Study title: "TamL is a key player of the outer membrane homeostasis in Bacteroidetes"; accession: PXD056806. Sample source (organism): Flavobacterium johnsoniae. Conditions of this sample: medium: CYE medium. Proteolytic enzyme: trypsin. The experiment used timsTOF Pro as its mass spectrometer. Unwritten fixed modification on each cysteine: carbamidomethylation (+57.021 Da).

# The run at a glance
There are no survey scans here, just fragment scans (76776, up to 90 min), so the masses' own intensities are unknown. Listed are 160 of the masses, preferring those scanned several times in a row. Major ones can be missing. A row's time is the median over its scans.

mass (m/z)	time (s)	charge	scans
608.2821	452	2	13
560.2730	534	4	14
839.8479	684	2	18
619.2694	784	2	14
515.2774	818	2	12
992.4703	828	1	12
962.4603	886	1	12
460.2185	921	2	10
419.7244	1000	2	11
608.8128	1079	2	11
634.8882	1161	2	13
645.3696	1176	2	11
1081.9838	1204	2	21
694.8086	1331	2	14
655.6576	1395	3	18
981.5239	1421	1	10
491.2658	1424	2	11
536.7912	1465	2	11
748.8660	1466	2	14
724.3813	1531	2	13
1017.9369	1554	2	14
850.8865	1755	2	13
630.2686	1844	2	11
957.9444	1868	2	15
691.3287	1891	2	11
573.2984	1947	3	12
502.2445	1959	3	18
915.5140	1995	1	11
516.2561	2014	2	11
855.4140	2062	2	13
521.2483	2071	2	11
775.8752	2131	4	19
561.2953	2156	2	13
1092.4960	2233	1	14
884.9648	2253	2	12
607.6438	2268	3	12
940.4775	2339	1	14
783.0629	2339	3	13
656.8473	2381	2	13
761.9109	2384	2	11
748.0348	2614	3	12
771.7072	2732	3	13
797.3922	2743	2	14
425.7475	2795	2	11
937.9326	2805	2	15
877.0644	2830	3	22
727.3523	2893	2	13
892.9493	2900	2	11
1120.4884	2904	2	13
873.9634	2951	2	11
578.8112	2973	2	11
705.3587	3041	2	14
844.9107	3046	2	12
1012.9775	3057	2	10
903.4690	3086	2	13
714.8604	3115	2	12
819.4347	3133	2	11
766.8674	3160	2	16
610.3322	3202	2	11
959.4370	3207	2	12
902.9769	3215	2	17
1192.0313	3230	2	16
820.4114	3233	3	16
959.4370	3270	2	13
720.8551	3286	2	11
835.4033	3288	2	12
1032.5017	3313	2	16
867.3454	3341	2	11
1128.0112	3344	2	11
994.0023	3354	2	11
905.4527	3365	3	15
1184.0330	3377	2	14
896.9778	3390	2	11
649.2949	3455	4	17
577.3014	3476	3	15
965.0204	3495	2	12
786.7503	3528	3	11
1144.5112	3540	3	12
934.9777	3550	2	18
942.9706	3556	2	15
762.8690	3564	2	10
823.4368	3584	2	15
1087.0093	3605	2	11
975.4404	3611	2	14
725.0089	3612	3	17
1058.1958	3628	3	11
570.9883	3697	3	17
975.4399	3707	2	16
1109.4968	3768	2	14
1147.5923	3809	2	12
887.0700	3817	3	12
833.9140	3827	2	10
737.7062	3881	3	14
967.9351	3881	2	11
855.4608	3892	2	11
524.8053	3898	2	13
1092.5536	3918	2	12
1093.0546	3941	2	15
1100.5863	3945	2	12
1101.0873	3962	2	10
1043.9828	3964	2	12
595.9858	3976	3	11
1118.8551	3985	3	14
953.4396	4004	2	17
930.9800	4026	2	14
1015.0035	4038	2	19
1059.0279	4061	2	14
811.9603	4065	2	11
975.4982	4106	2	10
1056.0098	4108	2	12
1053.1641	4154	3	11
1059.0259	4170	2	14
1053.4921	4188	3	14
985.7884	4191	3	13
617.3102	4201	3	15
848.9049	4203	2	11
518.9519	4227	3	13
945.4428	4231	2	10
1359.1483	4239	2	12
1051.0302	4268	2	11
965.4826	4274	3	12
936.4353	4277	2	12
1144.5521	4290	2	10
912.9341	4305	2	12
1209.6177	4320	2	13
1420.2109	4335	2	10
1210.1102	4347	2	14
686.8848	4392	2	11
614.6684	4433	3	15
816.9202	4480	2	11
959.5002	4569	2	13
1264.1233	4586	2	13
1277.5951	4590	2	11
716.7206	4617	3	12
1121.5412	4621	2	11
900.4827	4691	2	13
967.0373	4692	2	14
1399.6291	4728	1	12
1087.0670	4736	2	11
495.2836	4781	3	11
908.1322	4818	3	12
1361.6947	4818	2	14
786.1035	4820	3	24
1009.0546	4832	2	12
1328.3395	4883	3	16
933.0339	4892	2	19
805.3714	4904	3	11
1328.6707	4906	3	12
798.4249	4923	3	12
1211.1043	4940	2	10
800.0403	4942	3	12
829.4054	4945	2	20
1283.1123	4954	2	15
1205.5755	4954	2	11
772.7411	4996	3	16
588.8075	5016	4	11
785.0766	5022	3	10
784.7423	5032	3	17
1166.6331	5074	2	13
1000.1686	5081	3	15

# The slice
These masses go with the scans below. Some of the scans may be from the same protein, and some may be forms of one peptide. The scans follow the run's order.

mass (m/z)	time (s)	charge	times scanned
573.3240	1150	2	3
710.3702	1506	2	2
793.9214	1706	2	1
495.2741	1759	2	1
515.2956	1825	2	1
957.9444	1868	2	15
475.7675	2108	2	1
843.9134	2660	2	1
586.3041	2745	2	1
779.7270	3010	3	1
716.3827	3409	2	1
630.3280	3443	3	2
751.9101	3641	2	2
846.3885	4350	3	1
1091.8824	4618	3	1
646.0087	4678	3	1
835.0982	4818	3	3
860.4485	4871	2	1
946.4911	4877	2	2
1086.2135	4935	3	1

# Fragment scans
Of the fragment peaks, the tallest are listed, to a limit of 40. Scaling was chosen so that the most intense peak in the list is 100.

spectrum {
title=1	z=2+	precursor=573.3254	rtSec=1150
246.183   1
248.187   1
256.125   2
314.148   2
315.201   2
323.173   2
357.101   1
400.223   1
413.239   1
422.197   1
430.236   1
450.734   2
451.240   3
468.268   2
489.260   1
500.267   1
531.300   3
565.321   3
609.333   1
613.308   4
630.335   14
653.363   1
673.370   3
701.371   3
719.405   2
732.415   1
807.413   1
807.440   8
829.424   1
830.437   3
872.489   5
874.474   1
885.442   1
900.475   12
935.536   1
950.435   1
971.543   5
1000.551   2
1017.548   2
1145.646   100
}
Top hit: RSFPAAAQAVK [secure, 99%]
Protein: RagB/SusD domain protein (Fjoh_0184, A5FNK0)
Peak labels:
- precursor, 1145.646
- b6, 630.335
- b9, 900.475
- y10-H2O, 971.543
- b6-NH3, 613.308
- b7, 701.371
- b9++, 450.734
- b8, 829.424
- y2, 246.183
- b10++, 500.267

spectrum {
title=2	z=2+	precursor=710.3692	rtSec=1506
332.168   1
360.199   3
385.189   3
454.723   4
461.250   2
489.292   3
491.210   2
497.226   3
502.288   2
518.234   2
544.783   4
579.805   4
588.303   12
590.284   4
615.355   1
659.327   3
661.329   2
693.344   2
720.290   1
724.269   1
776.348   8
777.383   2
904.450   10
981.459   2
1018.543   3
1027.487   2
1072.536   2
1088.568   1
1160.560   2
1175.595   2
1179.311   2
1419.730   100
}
Top hit: LMSAIKDAETGQR [secure, 99%]
Protein: histidine kinase (Fjoh_2316, A5FHH5)
Peak labels:
- precursor, 1419.730
- y11++, 588.303
- y8, 904.450
- y7, 776.348
- y5, 590.284
- y10++, 544.783
- y3, 360.199
- b4-H2O, 385.189
- y11, 1175.595
- y6, 661.329
- y4, 461.250
- b3, 332.168
- y10, 1088.568

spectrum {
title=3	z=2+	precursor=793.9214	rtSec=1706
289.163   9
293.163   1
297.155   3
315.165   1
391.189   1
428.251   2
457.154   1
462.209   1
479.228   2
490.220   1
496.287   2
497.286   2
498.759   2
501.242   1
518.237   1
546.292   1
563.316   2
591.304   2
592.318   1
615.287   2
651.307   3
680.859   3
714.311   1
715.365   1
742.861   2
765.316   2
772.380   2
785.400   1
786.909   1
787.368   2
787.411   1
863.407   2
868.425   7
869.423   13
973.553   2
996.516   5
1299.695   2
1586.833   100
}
Top hit: INSLYKPGVNPDNR [secure, 99%]
Protein: RagB/SusD domain protein (Fjoh_0184, A5FNK0)
Peak labels:
- precursor, 1586.833
- y2, 289.163
- y8, 868.425
- y9, 996.516
- b3-H2O, 297.155
- a5, 563.316
- y5, 615.287
- y9++, 498.759
- b4, 428.251
- b5, 591.304
- b11++, 592.318
- precursor-NH3++, 785.400
- y4, 501.242
- b3, 315.165

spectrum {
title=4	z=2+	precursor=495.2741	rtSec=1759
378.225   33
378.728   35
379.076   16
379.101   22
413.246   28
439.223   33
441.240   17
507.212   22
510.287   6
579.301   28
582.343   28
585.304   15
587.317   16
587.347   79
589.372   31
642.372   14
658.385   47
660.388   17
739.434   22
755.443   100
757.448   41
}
Top hit: SFPAAAQAVK [probable, 90%]
Protein: RagB/SusD domain protein (Fjoh_0184, A5FNK0)
Peak labels:
- y8, 755.443
- y6, 587.347
- y7, 658.385
- y8++, 378.225

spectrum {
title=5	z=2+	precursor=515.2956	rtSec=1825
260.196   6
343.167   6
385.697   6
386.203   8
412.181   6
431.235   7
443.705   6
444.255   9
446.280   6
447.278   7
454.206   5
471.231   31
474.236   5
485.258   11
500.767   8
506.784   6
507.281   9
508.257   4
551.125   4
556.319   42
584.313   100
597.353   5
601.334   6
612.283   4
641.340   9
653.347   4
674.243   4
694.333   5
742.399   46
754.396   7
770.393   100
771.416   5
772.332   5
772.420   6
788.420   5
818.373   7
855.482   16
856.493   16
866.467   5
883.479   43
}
Top hit: REGQLWIK [probable, 95%]
Protein: Large ribosomal subunit protein uL16 (rplP, A5FMZ3)
Peak labels:
- b5, 584.313
- b6, 770.393
- a6, 742.399
- b7, 883.479
- a5, 556.319
- b4, 471.231
- y7-H2O iso1, 856.493
- y7-H2O, 855.482
- b3, 343.167
- b6++, 385.697
- y2, 260.196
- y3, 446.280
- precursor-NH3++, 506.784
- b4-NH3, 454.206

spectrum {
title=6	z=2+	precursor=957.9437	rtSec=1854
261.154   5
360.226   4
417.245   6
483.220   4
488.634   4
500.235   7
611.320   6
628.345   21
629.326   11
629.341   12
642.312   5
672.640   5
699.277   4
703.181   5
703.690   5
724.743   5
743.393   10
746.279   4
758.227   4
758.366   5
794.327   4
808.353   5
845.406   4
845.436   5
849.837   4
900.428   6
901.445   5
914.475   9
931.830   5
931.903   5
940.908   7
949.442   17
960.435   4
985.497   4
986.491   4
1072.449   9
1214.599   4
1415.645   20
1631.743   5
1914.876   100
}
Top hit: unknown
Seems to contain ions of: DGLDVNSNNAATNPNGVNK, charge 2, m/z 957.44; its peaks: y2 261.154, y3 360.226, y4 417.245, b5 500.235, y6 628.345, y9 914.475

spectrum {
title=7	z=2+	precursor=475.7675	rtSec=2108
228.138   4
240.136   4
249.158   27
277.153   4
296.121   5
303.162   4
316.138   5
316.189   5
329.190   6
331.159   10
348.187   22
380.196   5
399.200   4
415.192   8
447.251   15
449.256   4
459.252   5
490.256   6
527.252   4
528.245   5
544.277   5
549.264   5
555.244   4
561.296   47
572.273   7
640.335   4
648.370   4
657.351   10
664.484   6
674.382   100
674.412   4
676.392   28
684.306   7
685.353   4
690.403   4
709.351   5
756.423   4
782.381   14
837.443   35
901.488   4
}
Top hit: LYLNVNSK [secure, 99%]
Protein: Putative auto-transporter adhesin head GIN domain-containing protein (Fjoh_0198, A5FNI5)
Peak labels:
- y6, 674.382
- y5, 561.296
- y7, 837.443
- a2, 249.158
- y3, 348.187
- y4, 447.251
- y3-NH3, 331.159
- y6-NH3, 657.351
- internal NVNS, 415.192
- y5-NH3, 544.277
- b2, 277.153

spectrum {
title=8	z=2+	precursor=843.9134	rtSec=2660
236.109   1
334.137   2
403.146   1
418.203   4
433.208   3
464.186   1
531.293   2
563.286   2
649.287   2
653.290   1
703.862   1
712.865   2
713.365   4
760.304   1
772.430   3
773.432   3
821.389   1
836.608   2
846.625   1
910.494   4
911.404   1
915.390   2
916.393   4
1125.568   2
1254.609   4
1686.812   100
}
Top hit: FDAVESEHGLAIENR [secure, 99%]
Protein: Heptosyltransferase-2 (SAMN05444388_105265, A0A1M5P7M6)
Peak labels:
- precursor, 1686.812
- y11, 1254.609
- y3, 418.203
- y7, 772.430
- b4, 433.208
- b8, 915.390
- b6, 649.287
- y4, 531.293
- y10++, 563.286
- y10, 1125.568
- b3, 334.137
- y13++, 712.865
- b7-H2O, 760.304
- y13-H2O++, 703.862

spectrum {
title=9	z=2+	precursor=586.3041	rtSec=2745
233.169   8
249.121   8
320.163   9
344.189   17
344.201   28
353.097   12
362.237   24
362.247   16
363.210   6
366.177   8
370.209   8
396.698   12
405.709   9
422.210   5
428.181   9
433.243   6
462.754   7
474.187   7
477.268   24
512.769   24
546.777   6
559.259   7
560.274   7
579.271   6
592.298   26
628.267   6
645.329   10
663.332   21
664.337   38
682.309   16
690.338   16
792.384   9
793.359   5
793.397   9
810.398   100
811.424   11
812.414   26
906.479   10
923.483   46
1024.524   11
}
Top hit: FTLFADDKSK [secure, 99%]
Protein: Putative auto-transporter adhesin head GIN domain-containing protein (Fjoh_0198, A5FNI5)
Peak labels:
- y7, 810.398
- y8, 923.483
- b3-H2O, 344.201
- y5, 592.298
- y9++, 512.769
- y3, 362.237
- y4, 477.268
- y6, 663.332
- y7-H2O++, 396.698
- y9, 1024.524
- y6-H2O, 645.329
- y7-H2O, 792.384
- y7++, 405.709
- b2, 249.121
- internal TLFA, 433.243
- y7-NH3, 793.359

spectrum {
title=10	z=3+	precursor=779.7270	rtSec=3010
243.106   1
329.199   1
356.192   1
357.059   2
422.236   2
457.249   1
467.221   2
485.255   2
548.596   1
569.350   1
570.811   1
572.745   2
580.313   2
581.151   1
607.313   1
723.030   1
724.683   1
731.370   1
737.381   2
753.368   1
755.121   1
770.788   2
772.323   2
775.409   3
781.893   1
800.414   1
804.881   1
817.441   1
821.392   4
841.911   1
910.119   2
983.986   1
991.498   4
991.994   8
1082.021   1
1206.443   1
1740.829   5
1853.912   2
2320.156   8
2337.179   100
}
Top hit: AGNLQIVHNNFTDREPQLDR [probable, 90%]
Protein: RNA polymerase sigma-70 factor, ECF subfamily (SAMN05444388_10375, A0A1M5KHK8)
Peak labels:
- y16++ iso1, 991.994
- y14, 1740.829
- y16++, 991.498
- y13++, 821.392
- b6-NH3, 580.313
- b5-NH3, 467.221
- y15, 1853.912
- b19++, 1082.021
- y7++, 457.249
- b4, 356.192
- b3, 243.106
- b14-H2O++, 781.893

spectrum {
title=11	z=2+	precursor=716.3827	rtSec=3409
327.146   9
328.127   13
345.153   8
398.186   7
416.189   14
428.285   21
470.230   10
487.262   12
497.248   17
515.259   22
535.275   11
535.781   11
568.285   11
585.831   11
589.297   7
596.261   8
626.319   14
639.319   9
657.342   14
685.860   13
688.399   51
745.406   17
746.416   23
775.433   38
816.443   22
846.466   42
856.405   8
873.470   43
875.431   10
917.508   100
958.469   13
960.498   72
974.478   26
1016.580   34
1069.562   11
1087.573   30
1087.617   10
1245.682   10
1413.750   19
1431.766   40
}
Top hit: WGTAVAASPYPIAK [secure, 99%]
Protein: RagB/SusD domain protein (Fjoh_0184, A5FNK0)
Peak labels:
- y9, 917.508
- y6, 688.399
- y8, 846.466
- precursor, 1431.766
- y7, 775.433
- y10, 1016.580
- b5, 515.259
- y4, 428.285
- b5-H2O, 497.248
- b4, 416.189
- b7, 657.342
- a5, 487.262
- b6-H2O, 568.285
- y12-H2O++, 585.831
- y13, 1245.682
- y11, 1087.617
- b3-H2O, 327.146
- b7-H2O, 639.319
- b3, 345.153
- b4-H2O, 398.186
Further peaks fit a co-eluting peptide: VSIDKDNTTIVSGAGEADIIK, charge 3, m/z 716.05; its peaks: y7 745.406, y8 816.443, y9 873.470, y10 960.498, b9 974.478

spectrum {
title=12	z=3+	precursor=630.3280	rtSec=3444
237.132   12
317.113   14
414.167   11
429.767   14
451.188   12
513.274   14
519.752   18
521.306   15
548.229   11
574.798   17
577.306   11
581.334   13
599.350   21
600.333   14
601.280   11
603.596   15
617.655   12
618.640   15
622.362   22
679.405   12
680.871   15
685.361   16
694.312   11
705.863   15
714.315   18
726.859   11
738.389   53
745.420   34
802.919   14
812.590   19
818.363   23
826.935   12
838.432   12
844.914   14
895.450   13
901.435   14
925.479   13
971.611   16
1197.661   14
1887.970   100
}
Top hit: VNAEDYPEILDQNIKK [probable, 90%]
Protein: histidine kinase (Fjoh_2316, A5FHH5)
Peak labels:
- y12++, 738.389
- y6, 745.420
- y10++, 599.350
- y11++, 680.871
- y13++, 802.919
- y10, 1197.661
- y15++, 895.450
- y14++, 838.432

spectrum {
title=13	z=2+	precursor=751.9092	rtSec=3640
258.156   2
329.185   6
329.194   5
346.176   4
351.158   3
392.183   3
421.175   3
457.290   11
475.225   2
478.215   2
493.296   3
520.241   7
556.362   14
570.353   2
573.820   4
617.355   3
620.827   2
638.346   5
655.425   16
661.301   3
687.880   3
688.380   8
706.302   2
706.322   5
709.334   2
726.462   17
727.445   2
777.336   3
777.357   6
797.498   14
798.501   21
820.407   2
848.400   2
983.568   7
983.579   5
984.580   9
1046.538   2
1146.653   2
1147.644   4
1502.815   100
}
Top hit: GAVEYWAAVVKPGR [secure, 99%]
Protein: Large ribosomal subunit protein uL16 (rplP, A5FMZ3)
Peak labels:
- precursor, 1502.815
- y7, 726.462
- y6, 655.425
- y8, 797.498
- y5, 556.362
- y4, 457.290
- b5, 520.241
- b7, 777.357
- y3, 329.194
- y11++, 638.346
- b6, 706.322
- y9, 983.579
- y10++, 573.820
- y12++, 687.880
- internal VEY, 392.183
- b10, 1046.538
- b8, 848.400
- y10, 1146.653

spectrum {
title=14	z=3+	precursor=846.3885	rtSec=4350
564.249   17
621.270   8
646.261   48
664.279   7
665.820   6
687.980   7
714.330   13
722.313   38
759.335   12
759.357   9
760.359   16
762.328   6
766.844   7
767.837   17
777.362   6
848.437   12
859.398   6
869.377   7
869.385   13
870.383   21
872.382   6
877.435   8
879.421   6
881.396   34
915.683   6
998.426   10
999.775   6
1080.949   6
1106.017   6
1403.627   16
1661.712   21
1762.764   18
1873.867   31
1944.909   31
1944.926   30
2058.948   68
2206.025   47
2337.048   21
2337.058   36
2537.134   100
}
Top hit: EAMFNAIVEENKYEFTGEMER [secure, 99%]
Protein: RagB/SusD domain protein (Fjoh_0184, A5FNK0)
Peak labels:
- precursor, 2537.134
- y17, 2058.948
- b6-H2O, 646.261
- y18, 2206.025
- y6, 722.313
- y15, 1873.867
- y16, 1944.909
- y19, 2337.048
- y13, 1661.712
- y4, 564.249
- y11, 1403.627
- y7, 869.385
- y8, 998.426
- b7-H2O, 759.357
- y5, 621.270
- b6, 664.279
- y12++, 766.844
- b7, 777.362
- b8-NH3, 859.398
- y14-NH3++, 872.382

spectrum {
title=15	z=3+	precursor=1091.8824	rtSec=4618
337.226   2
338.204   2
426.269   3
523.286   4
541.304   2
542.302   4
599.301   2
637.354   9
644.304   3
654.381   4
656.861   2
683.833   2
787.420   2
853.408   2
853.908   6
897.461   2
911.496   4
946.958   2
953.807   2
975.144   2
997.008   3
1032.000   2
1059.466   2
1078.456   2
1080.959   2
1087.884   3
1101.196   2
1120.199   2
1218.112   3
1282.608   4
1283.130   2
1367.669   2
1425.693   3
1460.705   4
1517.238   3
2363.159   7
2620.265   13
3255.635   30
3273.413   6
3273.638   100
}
Top hit: QLIADLGEASTLVAWPNETSYTSTVEHVNK [uncertain, 60%]
Protein: RagB/SusD domain protein (Fjoh_0184, A5FNK0), if the peptide is right
Peak labels:
- precursor, 3273.638
- y24, 2620.265
- b6-NH3, 637.354
- y21, 2363.159
- b9, 911.496
- b6, 654.381
- b5-H2O, 523.286
- b4, 426.269
- b5, 541.304
- y15++, 853.408
- b3-NH3, 338.204
- b3-H2O, 337.226

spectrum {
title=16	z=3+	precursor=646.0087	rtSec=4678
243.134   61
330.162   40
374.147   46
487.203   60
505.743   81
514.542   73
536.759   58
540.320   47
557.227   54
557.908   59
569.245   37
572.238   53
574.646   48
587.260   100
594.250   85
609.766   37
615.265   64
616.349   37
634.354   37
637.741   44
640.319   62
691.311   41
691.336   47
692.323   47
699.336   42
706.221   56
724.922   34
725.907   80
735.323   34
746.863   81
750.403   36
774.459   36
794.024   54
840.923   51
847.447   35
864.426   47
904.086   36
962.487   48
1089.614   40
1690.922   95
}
Top hit: MNQNVFIELVNPFKDK [probable, 90%]
Protein: RNA polymerase sigma-70 factor, ECF subfamily (SAMN05444388_10375, A0A1M5KHK8)
Peak labels:
- b5, 587.260
- y14, 1690.922
- precursor-NH3+++, 640.319
- b3, 374.147
- y9, 1089.614
- b5-H2O, 569.245
- y5, 634.354
- y5-H2O, 616.349
- y12++, 724.922

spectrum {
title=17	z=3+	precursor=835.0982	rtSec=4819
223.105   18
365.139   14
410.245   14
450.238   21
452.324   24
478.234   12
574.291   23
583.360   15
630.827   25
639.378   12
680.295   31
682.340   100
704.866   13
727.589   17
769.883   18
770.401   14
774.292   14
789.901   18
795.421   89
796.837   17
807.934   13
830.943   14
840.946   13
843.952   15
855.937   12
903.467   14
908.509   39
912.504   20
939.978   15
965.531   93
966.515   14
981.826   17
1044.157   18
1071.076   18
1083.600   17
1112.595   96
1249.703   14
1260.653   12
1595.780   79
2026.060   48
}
Top hit: SYNIDSEKPLIMFGILGSEVYK [secure, 99%]
Protein: Heptosyltransferase-2 (SAMN05444388_105265, A0A1M5P7M6)
Peak labels:
- y6, 682.340
- y10, 1112.595
- y9, 965.531
- y7, 795.421
- b14, 1595.780
- y18, 2026.060
- y8, 908.509
- b6, 680.295
- b11++, 630.827
- internal KPLI, 452.324
- b10++, 574.291
- a4, 450.238
- y16++, 912.504
- a2, 223.105
- b13++, 769.883
- b17++, 939.978
- b3, 365.139
- b11, 1260.653
- b4, 478.234

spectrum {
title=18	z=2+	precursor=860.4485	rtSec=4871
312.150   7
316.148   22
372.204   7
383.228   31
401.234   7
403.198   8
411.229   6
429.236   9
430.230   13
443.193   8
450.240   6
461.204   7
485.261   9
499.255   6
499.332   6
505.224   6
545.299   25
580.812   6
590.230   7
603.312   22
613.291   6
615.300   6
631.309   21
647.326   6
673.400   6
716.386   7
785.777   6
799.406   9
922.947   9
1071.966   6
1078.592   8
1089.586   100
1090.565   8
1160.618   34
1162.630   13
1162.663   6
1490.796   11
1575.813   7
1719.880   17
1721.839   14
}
Top hit: VESIMAPELVDEFLK [favoured, 80%]
Protein: DUF4295 domain-containing protein (SAMN05444388_102562, A0A1M5JJE6), if the peptide is right
Peak labels:
- y9, 1089.586
- y10, 1160.618
- y9++, 545.299
- b3, 316.148
- a6, 603.312
- b6, 631.309
- precursor, 1719.880
- b4, 429.236
- internal SIMA, 403.198
- internal ESIM, 461.204
- b4-H2O, 411.229
- y10++, 580.812
- b6-H2O, 613.291

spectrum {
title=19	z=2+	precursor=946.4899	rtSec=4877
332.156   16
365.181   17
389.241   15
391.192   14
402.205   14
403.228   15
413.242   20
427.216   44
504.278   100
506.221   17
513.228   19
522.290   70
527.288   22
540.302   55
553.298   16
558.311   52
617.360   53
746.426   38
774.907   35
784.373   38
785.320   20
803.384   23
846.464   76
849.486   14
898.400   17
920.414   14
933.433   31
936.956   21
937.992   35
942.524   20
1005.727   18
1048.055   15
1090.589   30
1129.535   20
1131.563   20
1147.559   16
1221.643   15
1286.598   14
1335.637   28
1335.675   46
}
Top hit: ELTTIDEMLTQIDTIR [secure, 99%]
Protein: Acetyltransferase (GNAT) family protein (SAMN05444388_101885, A0A1M6PVZ0)
Peak labels:
- y4, 504.278
- y7, 846.464
- b5-H2O, 540.302
- y5, 617.360
- b5, 558.311
- b4-H2O, 427.216
- b7-H2O, 784.373
- y13++, 774.907
- b8, 933.433
- y9, 1090.589
- y8-NH3, 942.524
- b10-H2O, 1129.535
- b10, 1147.559

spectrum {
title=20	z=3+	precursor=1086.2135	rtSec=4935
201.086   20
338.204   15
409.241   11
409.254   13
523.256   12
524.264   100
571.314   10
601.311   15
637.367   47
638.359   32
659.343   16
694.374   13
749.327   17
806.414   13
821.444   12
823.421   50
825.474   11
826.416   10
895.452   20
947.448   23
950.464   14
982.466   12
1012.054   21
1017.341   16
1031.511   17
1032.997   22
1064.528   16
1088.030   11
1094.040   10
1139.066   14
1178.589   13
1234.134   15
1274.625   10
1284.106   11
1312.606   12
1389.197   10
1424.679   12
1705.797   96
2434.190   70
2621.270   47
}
Top hit: (-17.03)-QLIADLGEASTLVAWPNETSYTSTVEHVNK [probable, 90%]
Protein: RagB/SusD domain protein (Fjoh_0184, A5FNK0)
Peak labels:
- b5, 524.264
- y15, 1705.797
- y22, 2434.190
- b8, 823.421
- b6, 637.367
- internal EA, 201.086
- y8-H2O, 895.452
- y18++, 1031.511
- b11-H2O, 1064.528
- b3, 338.204
- b7, 694.374
- b12-NH3, 1178.589
- y26++, 1424.679
- b4, 409.241
- y19++, 1088.030

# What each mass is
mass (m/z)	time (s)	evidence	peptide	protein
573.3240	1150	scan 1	RSFPAAAQAVK	RagB/SusD domain protein (A5FNK0)
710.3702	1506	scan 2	LMSAIKDAETGQR	histidine kinase (A5FHH5)
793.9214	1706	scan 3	INSLYKPGVNPDNR	RagB/SusD domain protein (A5FNK0)
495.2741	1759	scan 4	SFPAAAQAVK	RagB/SusD domain protein (A5FNK0)
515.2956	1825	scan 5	REGQLWIK	rplP
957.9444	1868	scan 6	unassigned	-
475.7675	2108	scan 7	LYLNVNSK	Putative auto-transporter adhesin head GIN domain-containing protein (A5FNI5)
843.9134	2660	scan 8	FDAVESEHGLAIENR	Heptosyltransferase-2 (A0A1M5P7M6)
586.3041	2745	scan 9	FTLFADDKSK	Putative auto-transporter adhesin head GIN domain-containing protein (A5FNI5)
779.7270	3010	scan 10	AGNLQIVHNNFTDREPQLDR	RNA polymerase sigma-70 factor, ECF subfamily (A0A1M5KHK8)
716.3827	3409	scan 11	WGTAVAASPYPIAK	RagB/SusD domain protein (A5FNK0)
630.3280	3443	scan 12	VNAEDYPEILDQNIKK	histidine kinase (A5FHH5)
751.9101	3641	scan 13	GAVEYWAAVVKPGR	rplP
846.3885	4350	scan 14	EAMFNAIVEENKYEFTGEMER	RagB/SusD domain protein (A5FNK0)
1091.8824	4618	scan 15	QLIADLGEASTLVAWPNETSYTSTVEHVNK (uncertain)	RagB/SusD domain protein (A5FNK0), if the peptide is right
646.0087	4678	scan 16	MNQNVFIELVNPFKDK	RNA polymerase sigma-70 factor, ECF subfamily (A0A1M5KHK8)
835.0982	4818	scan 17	SYNIDSEKPLIMFGILGSEVYK	Heptosyltransferase-2 (A0A1M5P7M6)
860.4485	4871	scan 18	VESIMAPELVDEFLK (uncertain)	DUF4295 domain-containing protein (A0A1M5JJE6), if the peptide is right
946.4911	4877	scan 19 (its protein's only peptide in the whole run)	ELTTIDEMLTQIDTIR	Acetyltransferase (GNAT) family protein (A0A1M6PVZ0) (rests on one peptide)
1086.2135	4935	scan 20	(-17.03)-QLIADLGEASTLVAWPNETSYTSTVEHVNK	RagB/SusD domain protein (A5FNK0)

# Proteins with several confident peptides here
- Scans 1, 3, 4, 11, 14 and 20: 6 peptides of RagB/SusD domain protein (Fjoh_0184, A5FNK0). These scans cover residues 191-220, 363-376, 444-454, 466-486 and 568-581 of its 604 residues. Scan 15 may belong here too.
- Scans 2 and 12: 2 peptides of histidine kinase (Fjoh_2316, A5FHH5). These scans cover residues 58-70 and 506-521 of its 594 residues.
- Scans 5 and 13: 2 peptides of Large ribosomal subunit protein uL16 (rplP, A5FMZ3). These scans cover residues 62-69 and 90-103 of its 141 residues.
- Scans 7 and 9: 2 peptides of Putative auto-transporter adhesin head GIN domain-containing protein (Fjoh_0198, A5FNI5). These scans cover residues 152-159 and 161-170 of its 290 residues.
- Scans 8 and 17: 2 peptides of Heptosyltransferase-2 (SAMN05444388_105265, A0A1M5P7M6). These scans cover residues 123-137 and 172-193 of its 354 residues.
- Scans 10 and 16: 2 peptides of RNA polymerase sigma-70 factor, ECF subfamily (SAMN05444388_10375, A0A1M5KHK8). These scans cover residues 1-16 and 76-95 of its 169 residues.